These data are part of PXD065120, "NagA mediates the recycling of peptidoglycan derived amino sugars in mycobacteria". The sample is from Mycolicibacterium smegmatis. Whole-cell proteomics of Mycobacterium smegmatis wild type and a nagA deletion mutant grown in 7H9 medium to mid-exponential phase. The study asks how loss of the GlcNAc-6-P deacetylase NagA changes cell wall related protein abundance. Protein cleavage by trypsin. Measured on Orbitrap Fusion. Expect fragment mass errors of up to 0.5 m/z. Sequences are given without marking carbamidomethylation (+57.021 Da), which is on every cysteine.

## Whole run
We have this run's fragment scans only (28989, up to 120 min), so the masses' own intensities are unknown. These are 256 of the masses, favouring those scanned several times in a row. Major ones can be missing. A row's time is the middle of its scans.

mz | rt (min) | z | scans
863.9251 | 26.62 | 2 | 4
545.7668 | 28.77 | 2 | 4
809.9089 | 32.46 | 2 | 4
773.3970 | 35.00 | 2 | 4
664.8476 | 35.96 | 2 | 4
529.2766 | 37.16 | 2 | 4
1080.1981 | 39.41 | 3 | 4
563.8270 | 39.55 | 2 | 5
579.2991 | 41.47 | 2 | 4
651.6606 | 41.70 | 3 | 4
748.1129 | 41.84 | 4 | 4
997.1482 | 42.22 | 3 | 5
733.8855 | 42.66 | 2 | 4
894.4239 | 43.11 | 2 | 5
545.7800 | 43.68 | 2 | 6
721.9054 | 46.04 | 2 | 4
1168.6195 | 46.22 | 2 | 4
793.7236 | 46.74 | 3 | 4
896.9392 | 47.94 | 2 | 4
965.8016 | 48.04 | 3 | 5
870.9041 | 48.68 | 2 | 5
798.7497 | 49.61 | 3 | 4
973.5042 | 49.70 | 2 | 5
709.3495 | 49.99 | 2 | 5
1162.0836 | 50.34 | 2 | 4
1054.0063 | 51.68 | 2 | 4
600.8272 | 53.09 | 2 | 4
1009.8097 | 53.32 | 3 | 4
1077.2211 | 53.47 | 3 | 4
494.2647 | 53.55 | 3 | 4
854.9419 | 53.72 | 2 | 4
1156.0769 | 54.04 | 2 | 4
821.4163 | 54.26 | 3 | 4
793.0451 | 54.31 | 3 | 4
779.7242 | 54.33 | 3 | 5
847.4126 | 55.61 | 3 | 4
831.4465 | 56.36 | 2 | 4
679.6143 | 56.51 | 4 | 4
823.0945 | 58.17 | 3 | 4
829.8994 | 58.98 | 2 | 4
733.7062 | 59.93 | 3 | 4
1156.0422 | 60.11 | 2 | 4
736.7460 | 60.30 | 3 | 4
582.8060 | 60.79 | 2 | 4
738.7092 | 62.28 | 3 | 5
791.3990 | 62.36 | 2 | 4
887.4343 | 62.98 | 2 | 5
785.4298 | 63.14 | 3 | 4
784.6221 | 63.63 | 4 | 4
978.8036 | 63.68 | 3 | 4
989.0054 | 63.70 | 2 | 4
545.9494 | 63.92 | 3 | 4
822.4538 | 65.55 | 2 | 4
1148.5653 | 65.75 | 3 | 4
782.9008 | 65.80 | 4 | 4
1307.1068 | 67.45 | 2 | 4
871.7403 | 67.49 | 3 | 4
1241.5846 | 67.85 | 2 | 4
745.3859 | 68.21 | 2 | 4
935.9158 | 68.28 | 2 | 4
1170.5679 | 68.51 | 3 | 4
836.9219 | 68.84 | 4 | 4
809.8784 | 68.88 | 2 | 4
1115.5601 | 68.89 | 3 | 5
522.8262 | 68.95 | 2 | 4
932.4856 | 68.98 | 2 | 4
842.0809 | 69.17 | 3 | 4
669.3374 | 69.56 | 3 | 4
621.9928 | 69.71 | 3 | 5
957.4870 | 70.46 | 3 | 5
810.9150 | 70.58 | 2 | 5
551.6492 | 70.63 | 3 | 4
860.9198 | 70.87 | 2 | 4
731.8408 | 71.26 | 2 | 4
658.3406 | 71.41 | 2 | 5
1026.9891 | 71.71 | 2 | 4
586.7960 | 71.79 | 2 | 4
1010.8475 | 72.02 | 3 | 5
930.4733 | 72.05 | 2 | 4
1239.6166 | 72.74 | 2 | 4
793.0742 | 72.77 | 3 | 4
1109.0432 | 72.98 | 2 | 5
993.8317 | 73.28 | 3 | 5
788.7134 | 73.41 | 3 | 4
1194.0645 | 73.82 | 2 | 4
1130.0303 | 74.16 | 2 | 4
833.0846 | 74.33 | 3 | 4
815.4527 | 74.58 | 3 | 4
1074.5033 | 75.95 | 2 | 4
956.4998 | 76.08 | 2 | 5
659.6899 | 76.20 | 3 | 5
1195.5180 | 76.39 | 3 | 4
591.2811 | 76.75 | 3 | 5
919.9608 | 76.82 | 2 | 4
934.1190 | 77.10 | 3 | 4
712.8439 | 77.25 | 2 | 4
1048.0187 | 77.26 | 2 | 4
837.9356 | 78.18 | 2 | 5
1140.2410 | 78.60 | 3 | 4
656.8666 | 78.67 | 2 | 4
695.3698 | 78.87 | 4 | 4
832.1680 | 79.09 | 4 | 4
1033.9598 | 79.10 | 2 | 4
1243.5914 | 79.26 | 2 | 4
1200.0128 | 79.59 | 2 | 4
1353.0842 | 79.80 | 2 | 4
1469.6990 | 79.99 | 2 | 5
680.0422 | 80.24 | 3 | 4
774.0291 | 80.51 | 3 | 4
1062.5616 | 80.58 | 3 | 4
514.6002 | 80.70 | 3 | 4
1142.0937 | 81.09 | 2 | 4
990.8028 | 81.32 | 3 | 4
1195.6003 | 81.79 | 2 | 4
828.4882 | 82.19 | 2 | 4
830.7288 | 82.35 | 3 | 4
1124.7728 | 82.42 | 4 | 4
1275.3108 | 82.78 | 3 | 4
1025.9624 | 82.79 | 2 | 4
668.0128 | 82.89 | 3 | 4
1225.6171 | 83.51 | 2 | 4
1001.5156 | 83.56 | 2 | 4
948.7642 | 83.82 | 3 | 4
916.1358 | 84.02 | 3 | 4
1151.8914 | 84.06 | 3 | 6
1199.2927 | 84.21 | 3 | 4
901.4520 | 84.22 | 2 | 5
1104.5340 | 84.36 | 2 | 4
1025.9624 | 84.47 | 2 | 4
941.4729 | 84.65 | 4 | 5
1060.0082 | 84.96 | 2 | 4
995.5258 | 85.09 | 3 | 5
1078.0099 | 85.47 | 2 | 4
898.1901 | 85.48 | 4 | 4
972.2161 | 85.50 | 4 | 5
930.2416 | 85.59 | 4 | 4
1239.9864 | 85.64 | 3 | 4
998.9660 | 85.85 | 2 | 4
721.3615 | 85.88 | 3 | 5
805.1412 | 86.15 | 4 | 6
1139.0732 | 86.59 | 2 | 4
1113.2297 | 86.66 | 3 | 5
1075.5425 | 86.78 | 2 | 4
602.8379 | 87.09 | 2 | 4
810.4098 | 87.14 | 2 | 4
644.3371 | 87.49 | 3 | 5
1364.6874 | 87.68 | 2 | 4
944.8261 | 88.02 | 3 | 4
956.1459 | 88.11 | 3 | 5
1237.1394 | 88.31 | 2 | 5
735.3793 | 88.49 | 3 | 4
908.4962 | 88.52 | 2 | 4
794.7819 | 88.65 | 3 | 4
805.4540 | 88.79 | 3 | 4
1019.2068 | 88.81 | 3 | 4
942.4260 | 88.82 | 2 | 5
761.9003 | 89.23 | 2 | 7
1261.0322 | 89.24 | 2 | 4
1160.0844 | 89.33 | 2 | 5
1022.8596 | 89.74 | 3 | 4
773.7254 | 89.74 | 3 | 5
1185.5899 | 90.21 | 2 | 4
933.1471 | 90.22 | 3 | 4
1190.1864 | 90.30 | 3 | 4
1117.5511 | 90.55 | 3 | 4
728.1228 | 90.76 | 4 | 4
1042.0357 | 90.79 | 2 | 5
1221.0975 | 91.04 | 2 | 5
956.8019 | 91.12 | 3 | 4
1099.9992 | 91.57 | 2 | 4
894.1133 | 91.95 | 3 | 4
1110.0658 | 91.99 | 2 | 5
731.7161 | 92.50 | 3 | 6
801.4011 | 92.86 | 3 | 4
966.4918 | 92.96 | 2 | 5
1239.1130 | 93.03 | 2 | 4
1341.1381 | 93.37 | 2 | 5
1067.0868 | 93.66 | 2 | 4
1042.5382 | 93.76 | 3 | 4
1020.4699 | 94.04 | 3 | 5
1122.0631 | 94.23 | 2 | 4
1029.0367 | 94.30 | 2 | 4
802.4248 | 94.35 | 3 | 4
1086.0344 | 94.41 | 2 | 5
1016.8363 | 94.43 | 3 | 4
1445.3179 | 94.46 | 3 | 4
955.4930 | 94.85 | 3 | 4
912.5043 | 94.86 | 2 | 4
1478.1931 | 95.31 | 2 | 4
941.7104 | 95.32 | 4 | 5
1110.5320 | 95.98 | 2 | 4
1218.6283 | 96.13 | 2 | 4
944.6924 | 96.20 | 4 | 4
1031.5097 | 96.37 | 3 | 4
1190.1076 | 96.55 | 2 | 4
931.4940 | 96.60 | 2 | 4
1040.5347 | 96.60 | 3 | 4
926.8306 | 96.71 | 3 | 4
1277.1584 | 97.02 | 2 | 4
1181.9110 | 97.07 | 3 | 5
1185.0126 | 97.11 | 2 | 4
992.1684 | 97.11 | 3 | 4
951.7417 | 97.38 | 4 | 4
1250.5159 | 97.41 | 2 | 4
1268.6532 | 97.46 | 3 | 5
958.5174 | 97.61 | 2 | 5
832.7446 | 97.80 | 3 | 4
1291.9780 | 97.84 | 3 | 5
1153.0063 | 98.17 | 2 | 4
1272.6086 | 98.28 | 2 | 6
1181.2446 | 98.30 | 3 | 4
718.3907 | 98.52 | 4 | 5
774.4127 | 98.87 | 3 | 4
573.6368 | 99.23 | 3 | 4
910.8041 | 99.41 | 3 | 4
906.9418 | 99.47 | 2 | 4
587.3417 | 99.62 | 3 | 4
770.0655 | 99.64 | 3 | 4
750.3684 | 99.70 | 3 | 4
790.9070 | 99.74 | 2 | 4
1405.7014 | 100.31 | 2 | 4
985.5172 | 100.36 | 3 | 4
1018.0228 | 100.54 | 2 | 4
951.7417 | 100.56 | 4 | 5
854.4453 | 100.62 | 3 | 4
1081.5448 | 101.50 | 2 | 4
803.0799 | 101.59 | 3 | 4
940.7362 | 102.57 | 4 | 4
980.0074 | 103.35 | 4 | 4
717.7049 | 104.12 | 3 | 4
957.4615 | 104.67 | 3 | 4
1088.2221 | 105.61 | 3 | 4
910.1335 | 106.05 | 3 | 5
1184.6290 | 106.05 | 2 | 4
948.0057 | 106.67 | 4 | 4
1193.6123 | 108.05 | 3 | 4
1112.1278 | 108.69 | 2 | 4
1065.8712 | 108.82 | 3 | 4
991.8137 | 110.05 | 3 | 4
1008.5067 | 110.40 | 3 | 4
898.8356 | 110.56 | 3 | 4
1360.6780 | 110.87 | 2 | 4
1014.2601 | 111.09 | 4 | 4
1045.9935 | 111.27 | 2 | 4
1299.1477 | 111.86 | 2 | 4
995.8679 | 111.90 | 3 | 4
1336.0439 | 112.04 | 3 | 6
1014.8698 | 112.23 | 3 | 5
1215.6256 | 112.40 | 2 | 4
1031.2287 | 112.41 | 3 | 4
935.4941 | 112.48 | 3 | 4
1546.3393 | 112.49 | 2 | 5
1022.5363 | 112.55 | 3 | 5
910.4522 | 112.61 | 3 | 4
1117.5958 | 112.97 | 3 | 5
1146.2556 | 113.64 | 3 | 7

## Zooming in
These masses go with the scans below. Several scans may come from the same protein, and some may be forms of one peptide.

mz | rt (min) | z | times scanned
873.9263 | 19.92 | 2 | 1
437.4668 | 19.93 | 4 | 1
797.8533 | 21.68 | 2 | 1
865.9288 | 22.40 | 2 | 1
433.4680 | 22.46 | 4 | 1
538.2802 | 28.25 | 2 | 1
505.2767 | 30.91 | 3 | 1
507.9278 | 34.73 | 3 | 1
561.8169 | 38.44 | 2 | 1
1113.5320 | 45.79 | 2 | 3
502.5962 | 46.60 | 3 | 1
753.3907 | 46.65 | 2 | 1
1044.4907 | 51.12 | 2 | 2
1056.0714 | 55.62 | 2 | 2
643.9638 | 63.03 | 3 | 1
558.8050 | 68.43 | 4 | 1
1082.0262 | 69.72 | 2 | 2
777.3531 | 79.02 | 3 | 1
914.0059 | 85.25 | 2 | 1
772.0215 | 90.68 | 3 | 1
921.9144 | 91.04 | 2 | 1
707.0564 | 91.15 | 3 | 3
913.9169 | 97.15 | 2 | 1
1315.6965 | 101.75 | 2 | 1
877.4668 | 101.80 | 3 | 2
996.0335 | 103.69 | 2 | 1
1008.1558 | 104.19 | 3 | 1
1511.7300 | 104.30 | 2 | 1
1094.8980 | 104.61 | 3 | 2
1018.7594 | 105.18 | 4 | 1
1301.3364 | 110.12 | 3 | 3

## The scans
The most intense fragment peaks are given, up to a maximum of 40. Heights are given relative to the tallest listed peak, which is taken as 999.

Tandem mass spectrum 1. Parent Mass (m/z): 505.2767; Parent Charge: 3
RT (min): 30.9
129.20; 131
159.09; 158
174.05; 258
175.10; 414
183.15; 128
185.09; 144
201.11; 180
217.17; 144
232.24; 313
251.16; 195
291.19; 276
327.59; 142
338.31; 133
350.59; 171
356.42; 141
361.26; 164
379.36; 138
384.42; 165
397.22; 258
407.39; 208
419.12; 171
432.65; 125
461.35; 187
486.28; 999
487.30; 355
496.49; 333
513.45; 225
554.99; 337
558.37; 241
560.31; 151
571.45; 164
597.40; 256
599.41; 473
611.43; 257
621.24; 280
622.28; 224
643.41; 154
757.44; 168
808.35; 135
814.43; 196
What each peak is: y3 +HLK at 397.22; y4 +V at 496.49; y5 +T at 597.40; y7 +GC at 814.43; b4 at 486.28; b5 +L at 599.41; b6^2 +T at 350.59; a1 or y1-H2O at 129.20; y6^2 or b7^2 at 379.36; y6 or b7 at 757.44; b4+i at 487.30
Candidates:
  RISELTGCTVHLK - almost certain
Source protein: Threonine synthase (thrC, A0R220)

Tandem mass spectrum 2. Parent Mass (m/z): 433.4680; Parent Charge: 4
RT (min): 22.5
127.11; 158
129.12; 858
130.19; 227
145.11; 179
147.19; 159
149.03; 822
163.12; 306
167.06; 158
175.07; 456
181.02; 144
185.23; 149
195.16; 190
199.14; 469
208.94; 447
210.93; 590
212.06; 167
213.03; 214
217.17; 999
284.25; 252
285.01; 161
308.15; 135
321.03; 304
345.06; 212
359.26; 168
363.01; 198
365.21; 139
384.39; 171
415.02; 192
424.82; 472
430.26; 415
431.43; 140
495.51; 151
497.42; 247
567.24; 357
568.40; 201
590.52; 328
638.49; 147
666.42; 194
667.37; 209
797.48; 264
What each peak is: y1 +R at 175.07; y3 +AL at 359.26; y4 +A at 430.26; y5 +H at 567.24; y5^2 at 284.25; y6 +V at 666.42; y7 +M at 797.48; y10^3 +GTH at 365.21; y11^2 +S at 590.52; b2 +GA at 129.12; b5 +TQG at 415.02; y4+i at 431.43
Candidates:
  GATQGHSGTHMVHAALR - almost certain
Source protein: Alanine--tRNA ligase (alaS, A0QWQ4)

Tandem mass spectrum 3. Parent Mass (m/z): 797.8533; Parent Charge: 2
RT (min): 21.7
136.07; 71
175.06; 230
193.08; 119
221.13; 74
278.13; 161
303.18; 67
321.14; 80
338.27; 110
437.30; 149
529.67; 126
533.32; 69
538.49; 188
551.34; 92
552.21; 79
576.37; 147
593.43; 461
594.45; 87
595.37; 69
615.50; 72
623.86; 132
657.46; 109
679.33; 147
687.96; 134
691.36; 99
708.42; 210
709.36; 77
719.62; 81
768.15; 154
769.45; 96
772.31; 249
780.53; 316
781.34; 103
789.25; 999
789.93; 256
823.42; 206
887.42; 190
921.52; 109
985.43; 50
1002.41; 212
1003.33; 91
What each peak is: y1 +R at 175.06; y2 +Y at 338.27; y4 +VR at 593.43; y5 +D at 708.42; y6 +D at 823.42; y8^2 +HD at 538.49; y10^2 +GN at 623.86; y12^2 +GA at 687.96; y13^2 +Y at 769.45; b2 +GY at 221.13; b3 +G at 278.13; b7 at 657.46; b8 +D at 772.31; b9 +D at 887.42; b10 +D at 1002.41; b11^2 +V at 551.34; y4-NH3 at 576.37; y5-NH3 at 691.36; y7-NH3 at 921.52; b10-NH3 at 985.43; a2 at 193.08; a4 or y2-NH3 at 321.14; prec-H2O^2 at 789.25; Imm-Y at 136.07; y4+i at 594.45; y5+i at 709.36; b10+i at 1003.33
Candidates:
  GYGAGNHDDDVRYR - almost certain
Source protein: Alanine--tRNA ligase (alaS, A0QWQ4)

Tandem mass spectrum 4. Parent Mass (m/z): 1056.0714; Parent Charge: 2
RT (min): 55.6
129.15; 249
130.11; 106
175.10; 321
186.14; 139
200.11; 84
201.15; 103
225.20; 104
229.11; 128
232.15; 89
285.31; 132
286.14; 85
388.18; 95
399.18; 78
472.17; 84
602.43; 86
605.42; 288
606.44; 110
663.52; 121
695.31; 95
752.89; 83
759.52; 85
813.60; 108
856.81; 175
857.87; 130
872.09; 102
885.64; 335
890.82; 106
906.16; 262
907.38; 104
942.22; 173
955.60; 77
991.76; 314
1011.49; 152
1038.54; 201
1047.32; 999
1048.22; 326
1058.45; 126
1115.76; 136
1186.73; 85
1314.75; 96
What each peak is: y1 +R at 175.10; y5 at 605.42; y11^2 at 602.43; y16^2 at 856.81; y17^2 +G at 885.64; y18^2 +L at 942.22; y19^2 +V at 991.76; b2 +EV at 229.11; b4 +LG at 399.18; y9-NH3 at 1058.45; y12-NH3 at 1314.75; b7-H2O at 663.52; a2 at 201.15; prec-H2O^2 at 1047.32; y5+i at 606.44
Candidates:
  EVLGPNAVQAGSLNRPGYLR - highly likely
Source protein: Alanine--tRNA ligase (alaS, A0QWQ4)

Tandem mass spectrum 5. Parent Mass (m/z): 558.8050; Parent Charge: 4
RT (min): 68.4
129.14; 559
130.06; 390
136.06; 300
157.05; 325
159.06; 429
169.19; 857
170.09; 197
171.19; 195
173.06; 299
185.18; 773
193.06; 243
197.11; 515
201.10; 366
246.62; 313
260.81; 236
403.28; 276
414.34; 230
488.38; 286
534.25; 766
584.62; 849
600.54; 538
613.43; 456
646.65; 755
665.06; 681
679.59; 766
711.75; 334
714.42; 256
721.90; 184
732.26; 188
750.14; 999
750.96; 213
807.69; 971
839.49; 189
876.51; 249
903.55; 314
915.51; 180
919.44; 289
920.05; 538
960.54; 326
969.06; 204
What each peak is: y3 +LDR at 403.28; y10^2 at 600.54; y11^2 +E at 665.06; y12^2 +L at 721.90; y13^2 +G at 750.14; y14^2 +D at 807.69; y15^3 +H at 584.62; y16^2 +S at 919.44; y16^3 at 613.43; y17^2 +V at 969.06; y17^3 at 646.65; y19^3 +PV at 711.75; b2 +VP at 197.11; b17^2 at 915.51; y1-H2O at 157.05; y7-H2O at 839.49; a2 at 169.19; y18^3 or b13-H2O^2 at 679.59
Candidates:
  VPVVSHDGLEADRVELILDR - almost certain
Source protein: Alanine--tRNA ligase (alaS, A0QWQ4)

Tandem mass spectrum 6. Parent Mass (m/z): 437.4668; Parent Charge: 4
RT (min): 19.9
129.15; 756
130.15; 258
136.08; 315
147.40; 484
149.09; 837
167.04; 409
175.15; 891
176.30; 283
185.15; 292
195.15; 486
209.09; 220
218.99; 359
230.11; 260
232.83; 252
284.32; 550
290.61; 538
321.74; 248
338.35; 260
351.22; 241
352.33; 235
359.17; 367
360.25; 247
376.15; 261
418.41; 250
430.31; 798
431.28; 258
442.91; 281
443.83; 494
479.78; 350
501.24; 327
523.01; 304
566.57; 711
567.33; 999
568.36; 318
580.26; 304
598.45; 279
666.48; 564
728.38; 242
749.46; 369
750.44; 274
Against scan 2, the neutral mass is about 16.00 Da heavier. Recurring here: scan 2's b2, y1, y3, y4, y5, y5^2 and y6. Moved by the same mass, divided by the ion's charge: scan 2's y11^2 to 598.45.
What each peak is: y1 +R at 175.15; y3 +AL at 359.17; y4 +A at 430.31; y5 +H at 567.33; y5^2 at 284.32; y6 +V at 666.48; y9^3 +THM[+15.9949] at 351.22; y11^2 +SG at 598.45; b2 +GA at 129.15; b3 +T at 230.11; y4+i at 431.28; y5+i at 568.36
Candidates:
  GATQGHSGTHM[+15.9949]VHAALR - almost certain
Source protein: Alanine--tRNA ligase (alaS, A0QWQ4)

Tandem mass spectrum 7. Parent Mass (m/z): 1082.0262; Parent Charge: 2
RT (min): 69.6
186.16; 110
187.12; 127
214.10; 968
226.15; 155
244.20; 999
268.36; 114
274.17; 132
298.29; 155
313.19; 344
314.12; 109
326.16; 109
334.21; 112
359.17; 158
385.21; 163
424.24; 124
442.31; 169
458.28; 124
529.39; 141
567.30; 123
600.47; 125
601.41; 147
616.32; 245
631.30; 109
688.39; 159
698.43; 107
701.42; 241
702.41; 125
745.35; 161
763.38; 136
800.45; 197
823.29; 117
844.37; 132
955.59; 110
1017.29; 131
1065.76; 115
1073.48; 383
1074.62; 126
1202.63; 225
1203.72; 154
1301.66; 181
What each peak is: y2 +PK at 244.20; y3 +D at 359.17; y4 +V at 458.28; y6 +AA at 600.47; y7 +T at 701.42; y8 +V at 800.45; y12 at 1202.63; y13 +V at 1301.66; b2 +VN at 214.10; b3 +V at 313.19; b4 +E at 442.31; y2-H2O at 226.15; b4-H2O at 424.24; b7-NH3 at 698.43; b8-H2O at 844.37; a2 at 186.16; y5 or b5 at 529.39; y7+i at 702.41; y12+i at 1203.72
Candidates:
  VNVESGEFVEGDTVTAAVDPK - almost certain
Source protein: Alanine--tRNA ligase (alaS, A0QWQ4)

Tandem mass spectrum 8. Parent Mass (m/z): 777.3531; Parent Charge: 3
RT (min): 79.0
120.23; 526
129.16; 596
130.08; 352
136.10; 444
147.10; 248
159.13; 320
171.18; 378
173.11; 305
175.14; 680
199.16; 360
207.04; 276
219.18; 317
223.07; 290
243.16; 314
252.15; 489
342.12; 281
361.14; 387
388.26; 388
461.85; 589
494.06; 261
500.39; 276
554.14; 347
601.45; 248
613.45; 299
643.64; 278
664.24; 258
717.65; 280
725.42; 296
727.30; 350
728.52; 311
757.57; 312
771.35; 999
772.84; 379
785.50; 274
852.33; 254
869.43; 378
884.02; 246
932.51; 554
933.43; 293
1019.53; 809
What each peak is: y1 +R at 175.14; y4 +YFK at 613.45; y6 +GD at 785.50; y7 +F at 932.51; y8 +S at 1019.53; b2 +HN at 252.15; b4 +TF at 500.39; b6^2 +FQ at 388.26; b7^2 +M[+15.9949] at 461.85; prec-H2O^3 at 771.35; Imm-F at 120.23; Imm-Y at 136.10; y7+i at 933.43
Candidates:
  HNTFFQM[+15.9949]AGNFSFGDYFKR - almost certain
Source protein: Alanine--tRNA ligase (alaS, A0QWQ4)

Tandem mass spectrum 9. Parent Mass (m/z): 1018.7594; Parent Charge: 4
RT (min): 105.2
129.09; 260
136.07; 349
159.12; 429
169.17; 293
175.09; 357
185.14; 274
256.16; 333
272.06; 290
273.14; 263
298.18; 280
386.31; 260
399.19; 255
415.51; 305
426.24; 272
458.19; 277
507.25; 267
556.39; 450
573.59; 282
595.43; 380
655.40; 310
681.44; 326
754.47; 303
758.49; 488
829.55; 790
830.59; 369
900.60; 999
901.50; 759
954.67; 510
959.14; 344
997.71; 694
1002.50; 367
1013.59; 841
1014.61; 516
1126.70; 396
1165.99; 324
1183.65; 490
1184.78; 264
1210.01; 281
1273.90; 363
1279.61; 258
What each peak is: y1 +R at 175.09; y4 +LVA at 458.19; y5 +H at 595.43; y5^2 at 298.18; y6 +Y at 758.49; y7 +A at 829.55; y7^2 at 415.51; y8 +A at 900.60; y9 +L at 1013.59; y9^2 at 507.25; y10 +I at 1126.70; y22^2 at 1210.01; y23^2 +Q at 1273.90; b5 at 426.24; b22^2 or y21^2 at 1165.99; Imm-Y at 136.07; Imm-W at 159.12; y7+i at 830.59; y9+i at 1014.61
Candidates:
  IGSPASWNSAVEAQQQSDGRFLAATDEEILAAYHLVAR - highly likely
Source protein: Threonine synthase (thrC, A0R220)

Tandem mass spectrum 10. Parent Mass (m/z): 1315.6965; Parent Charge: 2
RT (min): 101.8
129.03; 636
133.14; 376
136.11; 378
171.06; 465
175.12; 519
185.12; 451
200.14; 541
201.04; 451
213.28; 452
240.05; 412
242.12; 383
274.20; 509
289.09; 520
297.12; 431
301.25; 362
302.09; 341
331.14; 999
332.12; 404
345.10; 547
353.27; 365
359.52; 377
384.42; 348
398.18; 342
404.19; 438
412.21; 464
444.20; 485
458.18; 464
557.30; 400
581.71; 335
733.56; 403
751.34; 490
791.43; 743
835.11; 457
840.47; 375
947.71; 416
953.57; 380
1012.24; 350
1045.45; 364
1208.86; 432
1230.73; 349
What each peak is: y7 at 840.47; y8 +L at 953.57; y21^2 at 1230.73; b2 +VA at 171.06; b3 +C at 331.14; b4 +L at 444.20; b5 +L at 557.30; y1-H2O at 129.03; Imm-Y at 136.11
Candidates:
  VACLLQGVDNVYETDLLRPVIDK - highly likely
Source protein: Alanine--tRNA ligase (alaS, A0QWQ4)

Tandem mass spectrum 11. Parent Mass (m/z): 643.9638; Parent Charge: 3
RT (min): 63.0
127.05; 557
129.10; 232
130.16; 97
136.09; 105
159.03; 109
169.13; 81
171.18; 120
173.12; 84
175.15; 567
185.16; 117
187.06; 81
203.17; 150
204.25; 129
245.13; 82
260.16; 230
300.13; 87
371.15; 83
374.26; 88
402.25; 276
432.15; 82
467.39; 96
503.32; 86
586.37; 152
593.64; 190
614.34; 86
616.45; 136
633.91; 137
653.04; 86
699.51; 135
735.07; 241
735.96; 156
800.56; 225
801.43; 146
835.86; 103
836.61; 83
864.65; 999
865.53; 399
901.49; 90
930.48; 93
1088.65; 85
What each peak is: y1 +R at 175.15; y3 +QV at 402.25; y5 +PD at 614.34; y7^2 +RY at 467.39; y9^3 +GE at 374.26; y10^2 +F at 633.91; y11^2 +M at 699.51; y12^2 +A at 735.07; y13^2 +M at 800.56; y14^2 +A at 835.86; y15^2 +G at 864.65; b2 +AM at 203.17; b3 +G at 260.16; b2-H2O at 185.16; Imm-Y at 136.09
Candidates:
  AMGAMAMFGERYPDQVR - almost certain
Source protein: Alanine--tRNA ligase (alaS, A0QWQ4)

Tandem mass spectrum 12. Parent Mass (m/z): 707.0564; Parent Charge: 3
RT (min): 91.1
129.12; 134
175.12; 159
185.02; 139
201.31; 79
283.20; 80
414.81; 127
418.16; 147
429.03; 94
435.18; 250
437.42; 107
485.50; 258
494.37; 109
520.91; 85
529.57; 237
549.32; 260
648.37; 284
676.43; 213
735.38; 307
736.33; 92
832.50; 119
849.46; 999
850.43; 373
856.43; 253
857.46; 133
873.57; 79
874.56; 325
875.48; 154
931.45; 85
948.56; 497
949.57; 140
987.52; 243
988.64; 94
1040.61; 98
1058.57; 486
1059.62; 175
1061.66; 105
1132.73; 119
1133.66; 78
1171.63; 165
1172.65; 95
What each peak is: y1 +R at 175.12; y3 +PY at 435.18; y4 +N at 549.32; y5 +V at 648.37; y6 +S at 735.38; y7 +N at 849.46; y8 +V at 948.56; y9 +L at 1061.66; y10 +A at 1132.73; b6 at 676.43; b8 +PT at 874.56; b9^2 +I at 494.37; b10 +A at 1058.57; b11 +L at 1171.63; y3-NH3 at 418.16; y7-NH3 at 832.50; y8-NH3 at 931.45; b8-H2O at 856.43; b9-H2O^2 at 485.50; b10-H2O at 1040.61; b10-H2O^2 at 520.91; y6+i at 736.33; y7+i at 850.43; b8+i at 875.48; y8+i at 949.57; b10+i at 1059.62; y10+i at 1133.66; b11+i at 1172.65
Candidates:
  KLTADFPTIALVNSVNPYR - almost certain
Source protein: Threonine synthase (thrC, A0R220)

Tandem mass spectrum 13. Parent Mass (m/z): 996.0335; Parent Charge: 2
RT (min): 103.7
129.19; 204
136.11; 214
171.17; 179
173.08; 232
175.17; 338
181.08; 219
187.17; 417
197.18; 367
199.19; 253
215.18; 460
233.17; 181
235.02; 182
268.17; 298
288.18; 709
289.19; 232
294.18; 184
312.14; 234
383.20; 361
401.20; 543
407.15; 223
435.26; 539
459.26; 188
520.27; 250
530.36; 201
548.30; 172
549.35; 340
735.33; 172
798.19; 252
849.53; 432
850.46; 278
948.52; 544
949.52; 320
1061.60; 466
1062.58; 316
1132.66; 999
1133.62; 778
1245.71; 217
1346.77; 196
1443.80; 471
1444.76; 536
Relative to scan 12, this peptide measures about 128.09 Da lighter. Shared peaks include scan 12's y1, y3, y4, y6, y7, y8, y9 and y10. Moved by the same mass: that scan's b6 to 548.30 (b5 here).
What each peak is: y1 +R at 175.17; y3 +PY at 435.26; y4 +N at 549.35; y6 +SV at 735.33; y7 +N at 849.53; y8 +V at 948.52; y9 +L at 1061.60; y10 +A at 1132.66; y11 +I at 1245.71; y12 +T at 1346.77; y13 +P at 1443.80; b2 +LT at 215.18; b4 +AD at 401.20; b5 +F at 548.30; b2-H2O at 197.18; b3-H2O at 268.17; b4-H2O at 383.20; b5-H2O at 530.36; a2 at 187.17; a5 at 520.27; Imm-Y at 136.11; y7+i at 850.46; y8+i at 949.52; y9+i at 1062.58; y10+i at 1133.62
Candidates:
  LTADFPTIALVNSVNPYR - almost certain
Source protein: Threonine synthase (thrC, A0R220)

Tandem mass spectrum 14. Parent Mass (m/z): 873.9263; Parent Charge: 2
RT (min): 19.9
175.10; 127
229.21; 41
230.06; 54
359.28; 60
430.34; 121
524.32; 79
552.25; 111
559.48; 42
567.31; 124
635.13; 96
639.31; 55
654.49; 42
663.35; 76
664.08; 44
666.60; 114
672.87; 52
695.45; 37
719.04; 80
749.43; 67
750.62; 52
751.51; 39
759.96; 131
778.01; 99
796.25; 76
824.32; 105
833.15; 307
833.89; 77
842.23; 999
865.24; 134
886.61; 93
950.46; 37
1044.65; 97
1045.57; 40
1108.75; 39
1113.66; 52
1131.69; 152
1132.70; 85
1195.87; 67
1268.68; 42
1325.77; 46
The same neutral mass as scan 6, in a different charge state and at about the same time. The peaks in common include scan 6's b3, y1, y3, y4 and y5.
What each peak is: y1 +R at 175.10; y3 +AL at 359.28; y4 +A at 430.34; y5 +H at 567.31; y8 +HM[+15.9949]V at 950.46; y13^2 at 695.45; b3 +GAT at 230.06; b6 +QGH at 552.25; b7 +S at 639.31; b16-H2O^2 at 778.01; a6 at 524.32; y6 or y12^2 at 666.60; prec-H2O^2 at 865.24
Candidates:
  GATQGHSGTHM[+15.9949]VHAALR - almost certain
Source protein: Alanine--tRNA ligase (alaS, A0QWQ4)

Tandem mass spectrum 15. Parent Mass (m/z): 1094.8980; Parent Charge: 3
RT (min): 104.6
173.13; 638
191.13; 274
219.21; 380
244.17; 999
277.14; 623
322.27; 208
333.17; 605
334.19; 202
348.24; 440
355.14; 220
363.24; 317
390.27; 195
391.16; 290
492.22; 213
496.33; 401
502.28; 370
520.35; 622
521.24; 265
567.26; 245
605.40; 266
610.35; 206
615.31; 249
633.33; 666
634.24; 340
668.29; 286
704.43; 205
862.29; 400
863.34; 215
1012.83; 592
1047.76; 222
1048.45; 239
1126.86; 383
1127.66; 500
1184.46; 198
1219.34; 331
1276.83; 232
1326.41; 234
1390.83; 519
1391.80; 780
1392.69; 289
What each peak is: y2 +WK at 333.17; y3 +Y at 496.33; y4 +A at 567.26; y5 +T at 668.29; y13 at 1390.83; y20^2 at 1047.76; y22^2 +GT at 1126.86; b2 +TA at 173.13; b3 +A at 244.17; b4 +F at 391.16; b5 +E at 520.35; b6 +I at 633.33; b5-H2O at 502.28; b6-H2O at 615.31; a4 at 363.24; a5 at 492.22; a6 at 605.40; a7 at 704.43; b5+i at 521.24; b6+i at 634.24
Candidates:
  TAAFEIVDALGTAPDVHALPVGNAGNITAYWK - highly likely
Source protein: Threonine synthase (thrC, A0R220)

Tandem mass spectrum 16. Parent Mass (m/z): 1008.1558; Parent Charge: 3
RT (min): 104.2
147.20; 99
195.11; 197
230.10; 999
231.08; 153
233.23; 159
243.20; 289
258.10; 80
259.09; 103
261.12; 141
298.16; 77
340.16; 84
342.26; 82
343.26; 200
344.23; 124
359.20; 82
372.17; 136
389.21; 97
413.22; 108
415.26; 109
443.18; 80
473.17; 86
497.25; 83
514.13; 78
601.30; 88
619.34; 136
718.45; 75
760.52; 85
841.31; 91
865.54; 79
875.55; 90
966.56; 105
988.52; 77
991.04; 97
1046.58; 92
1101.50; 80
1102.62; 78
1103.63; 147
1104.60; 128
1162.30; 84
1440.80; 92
What each peak is: y1 +K at 147.20; y3 +LE at 389.21; y3^2 at 195.11; y5 +TE at 619.34; y6 +V at 718.45; y7 +F at 865.54; y8 +T at 966.56; y9 +H at 1103.63; y14^2 at 841.31; y20^2 at 1162.30; b2 +TQ at 230.10; b3 +I at 343.26; b5 +EE at 601.30; y2-H2O at 258.10; y2-NH3 at 259.09; y3-NH3 at 372.17; y9+i at 1104.60
Candidates:
  TQIEEVTNQAVEADYEVHTFVTELEK - highly likely
Source protein: Alanine--tRNA ligase (alaS, A0QWQ4)

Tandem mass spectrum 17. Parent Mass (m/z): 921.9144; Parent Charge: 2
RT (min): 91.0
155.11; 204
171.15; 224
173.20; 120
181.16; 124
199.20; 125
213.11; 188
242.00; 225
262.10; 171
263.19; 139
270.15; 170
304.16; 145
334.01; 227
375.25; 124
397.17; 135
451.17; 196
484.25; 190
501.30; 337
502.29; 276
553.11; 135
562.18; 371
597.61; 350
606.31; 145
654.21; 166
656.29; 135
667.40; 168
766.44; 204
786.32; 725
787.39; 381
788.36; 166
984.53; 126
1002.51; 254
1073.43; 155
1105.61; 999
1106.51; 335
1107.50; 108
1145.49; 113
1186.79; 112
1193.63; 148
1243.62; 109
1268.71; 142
What each peak is: y2 +ER at 304.16; y3 +F at 451.17; y5 +TD at 667.40; y6 +V at 766.44; y9 +PEL at 1105.61; y10 +Y at 1268.71; b3 +DAM[+15.9949] at 334.01; y9+i at 1106.51
Candidates:
  DAM[+15.9949]GPSYPELVTDFER - highly likely
Source protein: Alanine--tRNA ligase (alaS, A0QWQ4)

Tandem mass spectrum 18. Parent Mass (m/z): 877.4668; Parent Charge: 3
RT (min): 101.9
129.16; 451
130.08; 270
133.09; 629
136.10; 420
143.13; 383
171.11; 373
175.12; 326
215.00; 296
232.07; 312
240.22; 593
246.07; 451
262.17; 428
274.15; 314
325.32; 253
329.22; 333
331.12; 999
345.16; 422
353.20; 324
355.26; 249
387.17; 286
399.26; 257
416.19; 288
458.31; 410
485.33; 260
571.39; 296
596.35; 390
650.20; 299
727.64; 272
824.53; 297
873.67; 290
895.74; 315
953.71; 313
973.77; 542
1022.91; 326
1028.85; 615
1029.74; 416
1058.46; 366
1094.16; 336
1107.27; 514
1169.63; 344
Same neutral mass as scan 10, in a different charge state and at about the same time. Recurring here: scan 10's b2, b3 and y8.
What each peak is: y2 +DK at 262.17; y5 +PVI at 571.39; y6 +R at 727.64; y8 +LL at 953.71; y11^2 +ETD at 650.20; y17^2 at 973.77; y19^2 +LQ at 1094.16; b2 +VA at 171.11; b3 +C at 331.12; y1-H2O at 129.16; b8-NH3 at 824.53; a2 at 143.13; a4 at 416.19; y15^2 or b16^2 at 895.74; b11 or y10 at 1169.63; Imm-Y at 136.10
Candidates:
  VACLLQGVDNVYETDLLRPVIDK - almost certain
Source protein: Alanine--tRNA ligase (alaS, A0QWQ4)

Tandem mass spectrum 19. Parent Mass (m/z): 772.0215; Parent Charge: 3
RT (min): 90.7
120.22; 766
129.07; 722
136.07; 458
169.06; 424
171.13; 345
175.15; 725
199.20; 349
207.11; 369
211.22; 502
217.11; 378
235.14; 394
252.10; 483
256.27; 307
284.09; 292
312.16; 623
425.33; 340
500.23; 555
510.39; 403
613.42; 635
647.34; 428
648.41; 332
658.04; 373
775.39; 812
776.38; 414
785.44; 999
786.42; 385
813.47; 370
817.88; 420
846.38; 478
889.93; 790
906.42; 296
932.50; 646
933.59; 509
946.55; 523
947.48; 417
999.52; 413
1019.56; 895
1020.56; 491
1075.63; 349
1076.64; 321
Against scan 8, the neutral mass is about 15.99 Da lighter. Shared peaks include that scan's b2, b4, y1, y4, y6, y7 and y8.
What each peak is: y1 +R at 175.15; y4 +YFK at 613.42; y6 +GD at 785.44; y7 +F at 932.50; y8 +S at 1019.56; y8^2 at 510.39; b2 +HN at 252.10; b4 +TF at 500.23; b5 +F at 647.34; b6 +Q at 775.39; b7 +M at 906.42; Imm-F at 120.22; Imm-Y at 136.07; b6+i at 776.38; y6+i at 786.42; y8+i at 1020.56
Candidates:
  HNTFFQMAGNFSFGDYFKR - almost certain
Source protein: Alanine--tRNA ligase (alaS, A0QWQ4)

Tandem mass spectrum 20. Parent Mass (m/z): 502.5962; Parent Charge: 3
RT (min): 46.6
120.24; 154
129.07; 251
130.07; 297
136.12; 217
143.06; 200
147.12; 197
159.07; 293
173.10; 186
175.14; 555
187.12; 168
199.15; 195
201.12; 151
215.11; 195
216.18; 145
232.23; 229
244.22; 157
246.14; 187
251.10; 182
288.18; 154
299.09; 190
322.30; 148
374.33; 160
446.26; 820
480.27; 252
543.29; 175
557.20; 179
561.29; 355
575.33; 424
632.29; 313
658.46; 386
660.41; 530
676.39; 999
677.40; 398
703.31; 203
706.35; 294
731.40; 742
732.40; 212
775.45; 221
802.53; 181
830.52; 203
What each peak is: y1 +R at 175.14; y2 +A at 246.14; y4 +SL at 446.26; y5 +E at 575.33; y5^2 at 288.18; y6 +T at 676.39; y7 +V at 775.45; b5 at 561.29; b6 +V at 660.41; b7 +A at 731.40; b8 +V at 830.52; b5-H2O at 543.29; a2 at 244.22; y6+i at 677.40; b7+i at 732.40
Candidates:
  DRGMTVAVTESLAR - almost certain
Source protein: Threonine synthase (thrC, A0R220)

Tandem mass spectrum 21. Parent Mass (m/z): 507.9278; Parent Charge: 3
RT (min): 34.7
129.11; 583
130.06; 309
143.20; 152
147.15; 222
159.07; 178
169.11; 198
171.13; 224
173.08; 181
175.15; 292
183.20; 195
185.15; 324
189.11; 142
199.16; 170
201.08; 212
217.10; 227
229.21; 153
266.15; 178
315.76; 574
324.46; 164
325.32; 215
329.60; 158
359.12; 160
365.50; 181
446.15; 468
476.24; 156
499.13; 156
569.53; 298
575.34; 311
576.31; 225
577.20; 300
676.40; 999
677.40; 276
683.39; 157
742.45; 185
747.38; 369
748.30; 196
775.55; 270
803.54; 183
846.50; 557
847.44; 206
Against scan 20, the neutral mass is about 15.99 Da heavier. The peaks in common include scan 20's y1, y4, y5, y6 and y7. Moved by the same mass: scan 20's b5 to 577.20, b7 to 747.38.
What each peak is: y1 +R at 175.15; y3 +LA at 359.12; y4 +S at 446.15; y5 +E at 575.34; y6 +T at 676.40; y7 +V at 775.55; y8 +A at 846.50; b4 at 476.24; b5 +T at 577.20; b7 +VA at 747.38; y6+i at 677.40; b7+i at 748.30; y8+i at 847.44
Candidates:
  DRGM[+15.9949]TVAVTESLAR - almost certain
Source protein: Threonine synthase (thrC, A0R220)

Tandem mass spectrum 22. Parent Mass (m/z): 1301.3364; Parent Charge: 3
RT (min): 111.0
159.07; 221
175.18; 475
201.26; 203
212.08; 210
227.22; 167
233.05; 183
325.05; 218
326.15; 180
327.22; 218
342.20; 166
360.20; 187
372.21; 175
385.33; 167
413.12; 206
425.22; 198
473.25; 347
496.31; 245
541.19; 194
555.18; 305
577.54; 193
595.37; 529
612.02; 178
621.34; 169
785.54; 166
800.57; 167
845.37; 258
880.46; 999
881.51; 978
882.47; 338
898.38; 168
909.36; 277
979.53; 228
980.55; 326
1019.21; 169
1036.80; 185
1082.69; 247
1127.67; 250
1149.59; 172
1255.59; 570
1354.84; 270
What each peak is: y1 +R at 175.18; y3 +GQ at 360.20; y4 +L at 473.25; y7 +PYF at 880.46; y8 +V at 979.53; b5 at 496.31; b6 +V at 595.37; b12 at 1149.59; y3-H2O at 342.20
Candidates:
  AGHTEVPSASVILDDPNLLFVNAGMVQFVPYFLGQR - highly likely
Source protein: Alanine--tRNA ligase (alaS, A0QWQ4)

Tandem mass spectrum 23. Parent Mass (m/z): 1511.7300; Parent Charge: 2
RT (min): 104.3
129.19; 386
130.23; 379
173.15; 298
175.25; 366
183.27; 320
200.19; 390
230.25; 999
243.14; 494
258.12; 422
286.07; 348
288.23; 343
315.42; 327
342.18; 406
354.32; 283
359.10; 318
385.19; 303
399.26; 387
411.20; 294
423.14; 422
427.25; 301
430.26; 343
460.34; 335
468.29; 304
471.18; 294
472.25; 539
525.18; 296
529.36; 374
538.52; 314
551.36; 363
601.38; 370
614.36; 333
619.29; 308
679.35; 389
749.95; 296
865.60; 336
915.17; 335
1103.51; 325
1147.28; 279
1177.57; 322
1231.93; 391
Same neutral mass as scan 16, in a different charge state and at about the same time. Shared peaks include that scan's b2, b5, y5, y7 and y9.
What each peak is: y5 at 619.29; y7 +FV at 865.60; y9 +HT at 1103.51; b2 +TQ at 230.25; b4 +IE at 472.25; b5 +E at 601.38; y1-H2O at 129.19; a3 at 315.42
Candidates:
  TQIEEVTNQAVEADYEVHTFVTELEK - highly likely
Source protein: Alanine--tRNA ligase (alaS, A0QWQ4)

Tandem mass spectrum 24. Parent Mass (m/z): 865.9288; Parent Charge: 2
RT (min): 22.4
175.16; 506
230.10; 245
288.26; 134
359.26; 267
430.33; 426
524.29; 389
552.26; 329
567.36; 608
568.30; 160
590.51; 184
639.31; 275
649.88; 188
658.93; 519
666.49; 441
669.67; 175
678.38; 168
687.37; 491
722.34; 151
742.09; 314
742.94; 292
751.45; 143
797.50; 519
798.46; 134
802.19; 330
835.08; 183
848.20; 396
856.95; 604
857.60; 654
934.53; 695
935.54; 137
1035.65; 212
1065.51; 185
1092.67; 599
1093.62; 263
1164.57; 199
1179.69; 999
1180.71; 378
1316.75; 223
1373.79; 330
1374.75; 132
Same neutral mass as scan 2, at another charge and at about the same time. Recurring here: scan 2's y1, y3, y4, y5, y6, y7 and y11^2.
What each peak is: y1 +R at 175.16; y2 +L at 288.26; y3 +A at 359.26; y4 +A at 430.33; y5 +H at 567.36; y6 +V at 666.49; y7 +M at 797.50; y8 +H at 934.53; y9 +T at 1035.65; y10 +G at 1092.67; y11 +S at 1179.69; y11^2 at 590.51; y12 +H at 1316.75; y12^2 at 658.93; y13 +G at 1373.79; y13^2 at 687.37; y14^2 +Q at 751.45; y15^2 +T at 802.19; b3 +GAT at 230.10; b6 +QGH at 552.26; b7 +S at 639.31; b11 at 1065.51; b12 +V at 1164.57; b15^2 +HAA at 722.34; y12-H2O^2 at 649.88; b8-H2O at 678.38; prec-H2O^2 at 856.95; y5+i at 568.30; y7+i at 798.46; y8+i at 935.54; y10+i at 1093.62; y11+i at 1180.71; y13+i at 1374.75
Candidates:
  GATQGHSGTHMVHAALR - almost certain
Source protein: Alanine--tRNA ligase (alaS, A0QWQ4)

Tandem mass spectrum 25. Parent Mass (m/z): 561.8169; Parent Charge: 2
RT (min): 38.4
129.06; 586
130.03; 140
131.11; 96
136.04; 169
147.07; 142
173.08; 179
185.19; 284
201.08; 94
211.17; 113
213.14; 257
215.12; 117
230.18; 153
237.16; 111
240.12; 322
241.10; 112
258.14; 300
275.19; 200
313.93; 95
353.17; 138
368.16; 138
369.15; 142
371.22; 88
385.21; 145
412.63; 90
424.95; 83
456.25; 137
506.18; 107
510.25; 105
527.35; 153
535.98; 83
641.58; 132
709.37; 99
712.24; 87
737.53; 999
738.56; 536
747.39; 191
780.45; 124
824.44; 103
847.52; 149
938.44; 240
What each peak is: y3 +PLR at 385.21; y4 +A at 456.25; y5 +A at 527.35; y7 +PL at 737.53; b2 +GA at 129.06; b3 +E at 258.14; b3-H2O at 240.12; b4-H2O at 368.16; b4-NH3 at 369.15; a3 at 230.18; y7+i at 738.56
Candidates:
  GAEQPLAAPLR - highly likely
Source protein: Inosine-uridine nucleoside hydrolase, IunH (iunH, I7FYH7)

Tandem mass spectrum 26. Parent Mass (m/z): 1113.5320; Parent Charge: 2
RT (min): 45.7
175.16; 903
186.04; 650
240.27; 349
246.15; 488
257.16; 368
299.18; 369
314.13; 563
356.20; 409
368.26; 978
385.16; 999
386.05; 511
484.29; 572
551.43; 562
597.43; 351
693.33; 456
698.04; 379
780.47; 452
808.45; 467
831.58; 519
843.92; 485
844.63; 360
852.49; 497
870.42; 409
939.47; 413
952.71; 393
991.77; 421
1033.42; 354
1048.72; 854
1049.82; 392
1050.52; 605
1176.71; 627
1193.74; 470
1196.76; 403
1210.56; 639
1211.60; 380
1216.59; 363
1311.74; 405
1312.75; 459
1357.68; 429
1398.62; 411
What each peak is: y1 +R at 175.16; y2 +A at 246.15; y5 +AYA at 551.43; y7 +AA at 693.33; y8 +S at 780.47; y13 at 1210.56; y14 +T at 1311.74; y15 +S at 1398.62; b2 +GQ at 186.04; b3 +Q at 314.13; b4 +A at 385.16; b5 +V at 484.29; b6 +L at 597.43; y3-H2O at 299.18; y13+i at 1211.60
Candidates:
  GQQAVLCASTGNTSASAAAYAAR - almost certain
Source protein: Threonine synthase (thrC, A0R220)

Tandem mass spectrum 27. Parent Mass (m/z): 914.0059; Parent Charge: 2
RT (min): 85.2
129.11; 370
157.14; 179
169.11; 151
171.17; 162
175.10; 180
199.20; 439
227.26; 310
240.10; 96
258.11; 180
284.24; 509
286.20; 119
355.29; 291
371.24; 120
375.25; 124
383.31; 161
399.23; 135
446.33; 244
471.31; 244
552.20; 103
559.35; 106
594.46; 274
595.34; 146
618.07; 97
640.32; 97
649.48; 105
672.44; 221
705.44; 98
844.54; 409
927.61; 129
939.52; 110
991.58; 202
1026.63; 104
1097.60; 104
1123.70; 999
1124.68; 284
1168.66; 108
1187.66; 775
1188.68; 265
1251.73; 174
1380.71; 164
What each peak is: y1 +R at 175.10; y3 +TV at 375.25; y4 +A at 446.33; y5 +I at 559.35; y6 +L at 672.44; y8 +GD at 844.54; y9 +M[+15.9949] at 991.58; y11 +PV at 1187.66; y11^2 at 594.46; b2 +LL at 227.26; b3 +G at 284.24; b4 +V at 383.31; b6 +EQ at 640.32; y1-H2O at 157.14; y12-H2O^2 at 649.48; b12-NH3 at 1251.73; a2 at 199.20; a4 at 355.29; y11+i at 1188.68
Candidates:
  LLGVEQPVM[+15.9949]GDLIATVR - almost certain
Source protein: Alanine--tRNA ligase (alaS, A0QWQ4)

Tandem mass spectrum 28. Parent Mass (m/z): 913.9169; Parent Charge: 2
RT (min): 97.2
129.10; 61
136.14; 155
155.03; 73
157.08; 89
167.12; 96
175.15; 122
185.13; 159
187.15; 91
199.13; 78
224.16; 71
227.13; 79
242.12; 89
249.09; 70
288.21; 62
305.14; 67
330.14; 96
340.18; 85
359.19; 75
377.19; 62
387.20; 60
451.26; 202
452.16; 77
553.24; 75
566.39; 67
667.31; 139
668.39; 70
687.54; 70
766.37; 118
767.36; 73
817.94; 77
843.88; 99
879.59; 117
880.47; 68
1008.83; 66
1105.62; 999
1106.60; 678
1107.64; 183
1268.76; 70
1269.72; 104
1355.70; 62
Compared with scan 17, this peptide measures about 15.99 Da lighter. Recurring here: that scan's y3, y5, y6, y9 and y10.
What each peak is: y1 +R at 175.15; y3 +FE at 451.26; y4 +D at 566.39; y5 +T at 667.31; y6 +V at 766.37; y7 +L at 879.59; y9 +PE at 1105.62; y9^2 at 553.24; y10 +Y at 1268.76; y11 +S at 1355.70; b2 +DA at 187.15; y1-H2O at 157.08; Imm-Y at 136.14; y3+i at 452.16; y5+i at 668.39; y6+i at 767.36; y7+i at 880.47; y9+i at 1106.60
Candidates:
  DAMGPSYPELVTDFER - almost certain
Source protein: Alanine--tRNA ligase (alaS, A0QWQ4)

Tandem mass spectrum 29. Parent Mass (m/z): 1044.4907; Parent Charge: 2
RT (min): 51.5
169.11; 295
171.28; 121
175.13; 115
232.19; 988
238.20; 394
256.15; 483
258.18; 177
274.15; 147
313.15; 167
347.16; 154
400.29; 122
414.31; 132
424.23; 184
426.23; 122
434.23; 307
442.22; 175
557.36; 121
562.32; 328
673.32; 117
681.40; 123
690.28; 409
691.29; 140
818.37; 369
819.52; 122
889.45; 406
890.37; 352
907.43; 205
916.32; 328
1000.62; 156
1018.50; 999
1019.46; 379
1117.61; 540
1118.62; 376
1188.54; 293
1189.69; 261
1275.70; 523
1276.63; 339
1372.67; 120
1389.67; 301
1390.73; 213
What each peak is: y1 +R at 175.13; y2 +G at 232.19; y3 +D at 347.16; y4 +S at 434.23; y5 +Q at 562.32; y6 +Q at 690.28; y7 +Q at 818.37; y8 +A at 889.45; y9 +E at 1018.50; y10 +V at 1117.61; y11 +A at 1188.54; y12 +S at 1275.70; y13 +N at 1389.67; y17^2 at 916.32; b2 +IG at 171.28; b3 +S at 258.18; b5 +PA at 426.23; y6-NH3 at 673.32; y13-NH3 at 1372.67; b7-H2O at 681.40; y6+i at 691.29; y7+i at 819.52; y9+i at 1019.46; y10+i at 1118.62; y11+i at 1189.69; y12+i at 1276.63; y13+i at 1390.73
Candidates:
  IGSPASWNSAVEAQQQSDGR - almost certain
Source protein: Threonine synthase (thrC, A0R220)

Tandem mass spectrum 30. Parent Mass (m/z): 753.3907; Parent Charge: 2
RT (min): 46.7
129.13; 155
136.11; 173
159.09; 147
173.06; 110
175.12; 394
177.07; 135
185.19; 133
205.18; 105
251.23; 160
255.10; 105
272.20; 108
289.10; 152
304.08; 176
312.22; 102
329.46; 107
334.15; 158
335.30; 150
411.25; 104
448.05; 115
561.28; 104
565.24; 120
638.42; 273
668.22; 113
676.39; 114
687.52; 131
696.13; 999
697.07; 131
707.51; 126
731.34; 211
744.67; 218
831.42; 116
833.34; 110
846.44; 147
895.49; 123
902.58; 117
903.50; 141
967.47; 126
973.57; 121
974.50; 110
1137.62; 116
Same neutral mass as scan 20, at another charge and at about the same time. The peaks in common include that scan's b5, b7, y1 and y6.
What each peak is: y1 +R at 175.12; y6 at 676.39; y8 +AV at 846.44; y13^2 at 696.13; b2 +DR at 272.20; b5 +GMT at 561.28; b7 +VA at 731.34; b2-NH3 at 255.10; b3-NH3 at 312.22; a9 at 903.50; prec-H2O^2 at 744.67
Candidates:
  DRGMTVAVTESLAR - almost certain
Source protein: Threonine synthase (thrC, A0R220)

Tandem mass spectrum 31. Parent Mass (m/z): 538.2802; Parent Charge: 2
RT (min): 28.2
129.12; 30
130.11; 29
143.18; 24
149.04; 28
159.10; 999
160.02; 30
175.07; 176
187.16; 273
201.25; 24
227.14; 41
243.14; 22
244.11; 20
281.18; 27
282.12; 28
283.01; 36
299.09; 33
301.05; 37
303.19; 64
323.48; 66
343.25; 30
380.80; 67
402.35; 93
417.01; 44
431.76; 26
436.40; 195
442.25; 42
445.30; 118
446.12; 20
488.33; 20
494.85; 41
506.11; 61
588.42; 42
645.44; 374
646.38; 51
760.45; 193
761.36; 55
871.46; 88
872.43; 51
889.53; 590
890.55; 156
What each peak is: y1 +R at 175.07; y2 +K at 303.19; y3 +V at 402.35; y4 +W at 588.42; y5 +G at 645.44; y6 +D at 760.45; y6^2 at 380.80; y7 +E at 889.53; y7^2 at 445.30; y8^2 +V at 494.85; b2 +SV at 187.16; b5 +EDG at 488.33; y7-H2O at 871.46; y7-H2O^2 at 436.40; Imm-W at 159.10; y6+i at 761.36; y7+i at 890.55
Candidates:
  SVEDGWVKR - almost certain
Source protein: Threonine synthase (thrC, A0R220)

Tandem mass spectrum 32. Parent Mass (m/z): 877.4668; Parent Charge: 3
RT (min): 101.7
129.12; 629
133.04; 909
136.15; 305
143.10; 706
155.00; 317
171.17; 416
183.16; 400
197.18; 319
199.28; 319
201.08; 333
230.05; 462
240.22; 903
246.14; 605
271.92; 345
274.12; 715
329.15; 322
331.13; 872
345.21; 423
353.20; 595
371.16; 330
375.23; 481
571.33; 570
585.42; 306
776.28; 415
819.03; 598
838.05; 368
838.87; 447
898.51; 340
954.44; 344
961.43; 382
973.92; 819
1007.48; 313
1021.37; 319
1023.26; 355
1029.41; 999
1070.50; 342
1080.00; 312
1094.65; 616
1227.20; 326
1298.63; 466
Same precursor as scan 18 and at about the same time. Recurring here: that scan's b2, b3, y5 and y17^2.
What each peak is: y3 +IDK at 375.23; y5 +PV at 571.33; y11 at 1298.63; y14^2 +NVY at 838.05; y17^2 +GVD at 973.92; b2 +VA at 171.17; b3 +C at 331.13; b10 at 1070.50; b11^2 +V at 585.42; y1-H2O at 129.12; a2 at 143.10; Imm-Y at 136.15
Candidates:
  VACLLQGVDNVYETDLLRPVIDK - highly likely
Source protein: Alanine--tRNA ligase (alaS, A0QWQ4)

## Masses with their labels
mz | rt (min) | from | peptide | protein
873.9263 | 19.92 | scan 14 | GATQGHSGTHM[+15.9949]VHAALR | alaS
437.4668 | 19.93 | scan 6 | GATQGHSGTHM[+15.9949]VHAALR | alaS
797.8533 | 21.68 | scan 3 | GYGAGNHDDDVRYR | alaS
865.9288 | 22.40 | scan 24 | GATQGHSGTHMVHAALR | alaS
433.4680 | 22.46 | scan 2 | GATQGHSGTHMVHAALR | alaS
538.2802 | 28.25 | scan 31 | SVEDGWVKR | thrC
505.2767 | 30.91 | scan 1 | RISELTGCTVHLK | thrC
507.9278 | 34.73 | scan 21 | DRGM[+15.9949]TVAVTESLAR | thrC
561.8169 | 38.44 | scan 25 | GAEQPLAAPLR | iunH
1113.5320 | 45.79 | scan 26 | GQQAVLCASTGNTSASAAAYAAR | thrC
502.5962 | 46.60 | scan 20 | DRGMTVAVTESLAR | thrC
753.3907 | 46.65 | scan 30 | DRGMTVAVTESLAR | thrC
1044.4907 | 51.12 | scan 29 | IGSPASWNSAVEAQQQSDGR | thrC
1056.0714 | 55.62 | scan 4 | EVLGPNAVQAGSLNRPGYLR | alaS
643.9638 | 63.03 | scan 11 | AMGAMAMFGERYPDQVR | alaS
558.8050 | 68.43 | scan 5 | VPVVSHDGLEADRVELILDR | alaS
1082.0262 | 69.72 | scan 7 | VNVESGEFVEGDTVTAAVDPK | alaS
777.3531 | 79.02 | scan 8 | HNTFFQM[+15.9949]AGNFSFGDYFKR | alaS
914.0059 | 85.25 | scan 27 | LLGVEQPVM[+15.9949]GDLIATVR | alaS
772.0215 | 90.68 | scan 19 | HNTFFQMAGNFSFGDYFKR | alaS
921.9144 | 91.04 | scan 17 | DAM[+15.9949]GPSYPELVTDFER | alaS
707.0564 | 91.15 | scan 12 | KLTADFPTIALVNSVNPYR | thrC
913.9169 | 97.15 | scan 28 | DAMGPSYPELVTDFER | alaS
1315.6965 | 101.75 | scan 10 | VACLLQGVDNVYETDLLRPVIDK | alaS
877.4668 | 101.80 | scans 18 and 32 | VACLLQGVDNVYETDLLRPVIDK | alaS
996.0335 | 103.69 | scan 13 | LTADFPTIALVNSVNPYR | thrC
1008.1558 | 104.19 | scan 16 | TQIEEVTNQAVEADYEVHTFVTELEK | alaS
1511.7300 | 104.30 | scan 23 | TQIEEVTNQAVEADYEVHTFVTELEK | alaS
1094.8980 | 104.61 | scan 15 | TAAFEIVDALGTAPDVHALPVGNAGNITAYWK | thrC
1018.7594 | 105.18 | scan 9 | IGSPASWNSAVEAQQQSDGRFLAATDEEILAAYHLVAR | thrC
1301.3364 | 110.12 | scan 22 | AGHTEVPSASVILDDPNLLFVNAGMVQFVPYFLGQR | alaS

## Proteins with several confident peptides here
- Scans 1, 9, 12, 13, 15, 20, 21, 26, 29, 30 and 31: 9 peptides of Threonine synthase (thrC, A0R220). These scans cover residues 46-58, 70-106, 151-169, 175-206, 252-289 and 309-317 of its 360 residues.
- Scans 2, 3, 4, 5, 6, 7, 8, 10, 11, 14, 16, 17, 18, 19, 22, 23, 24, 27, 28 and 32: 12 peptides of Alanine--tRNA ligase (alaS, A0QWQ4). These scans cover residues 17-52, 80-98, 237-259, 267-280, 321-353, 487-506, 551-571, 575-611, 626-651 and 654-670 of its 896 residues.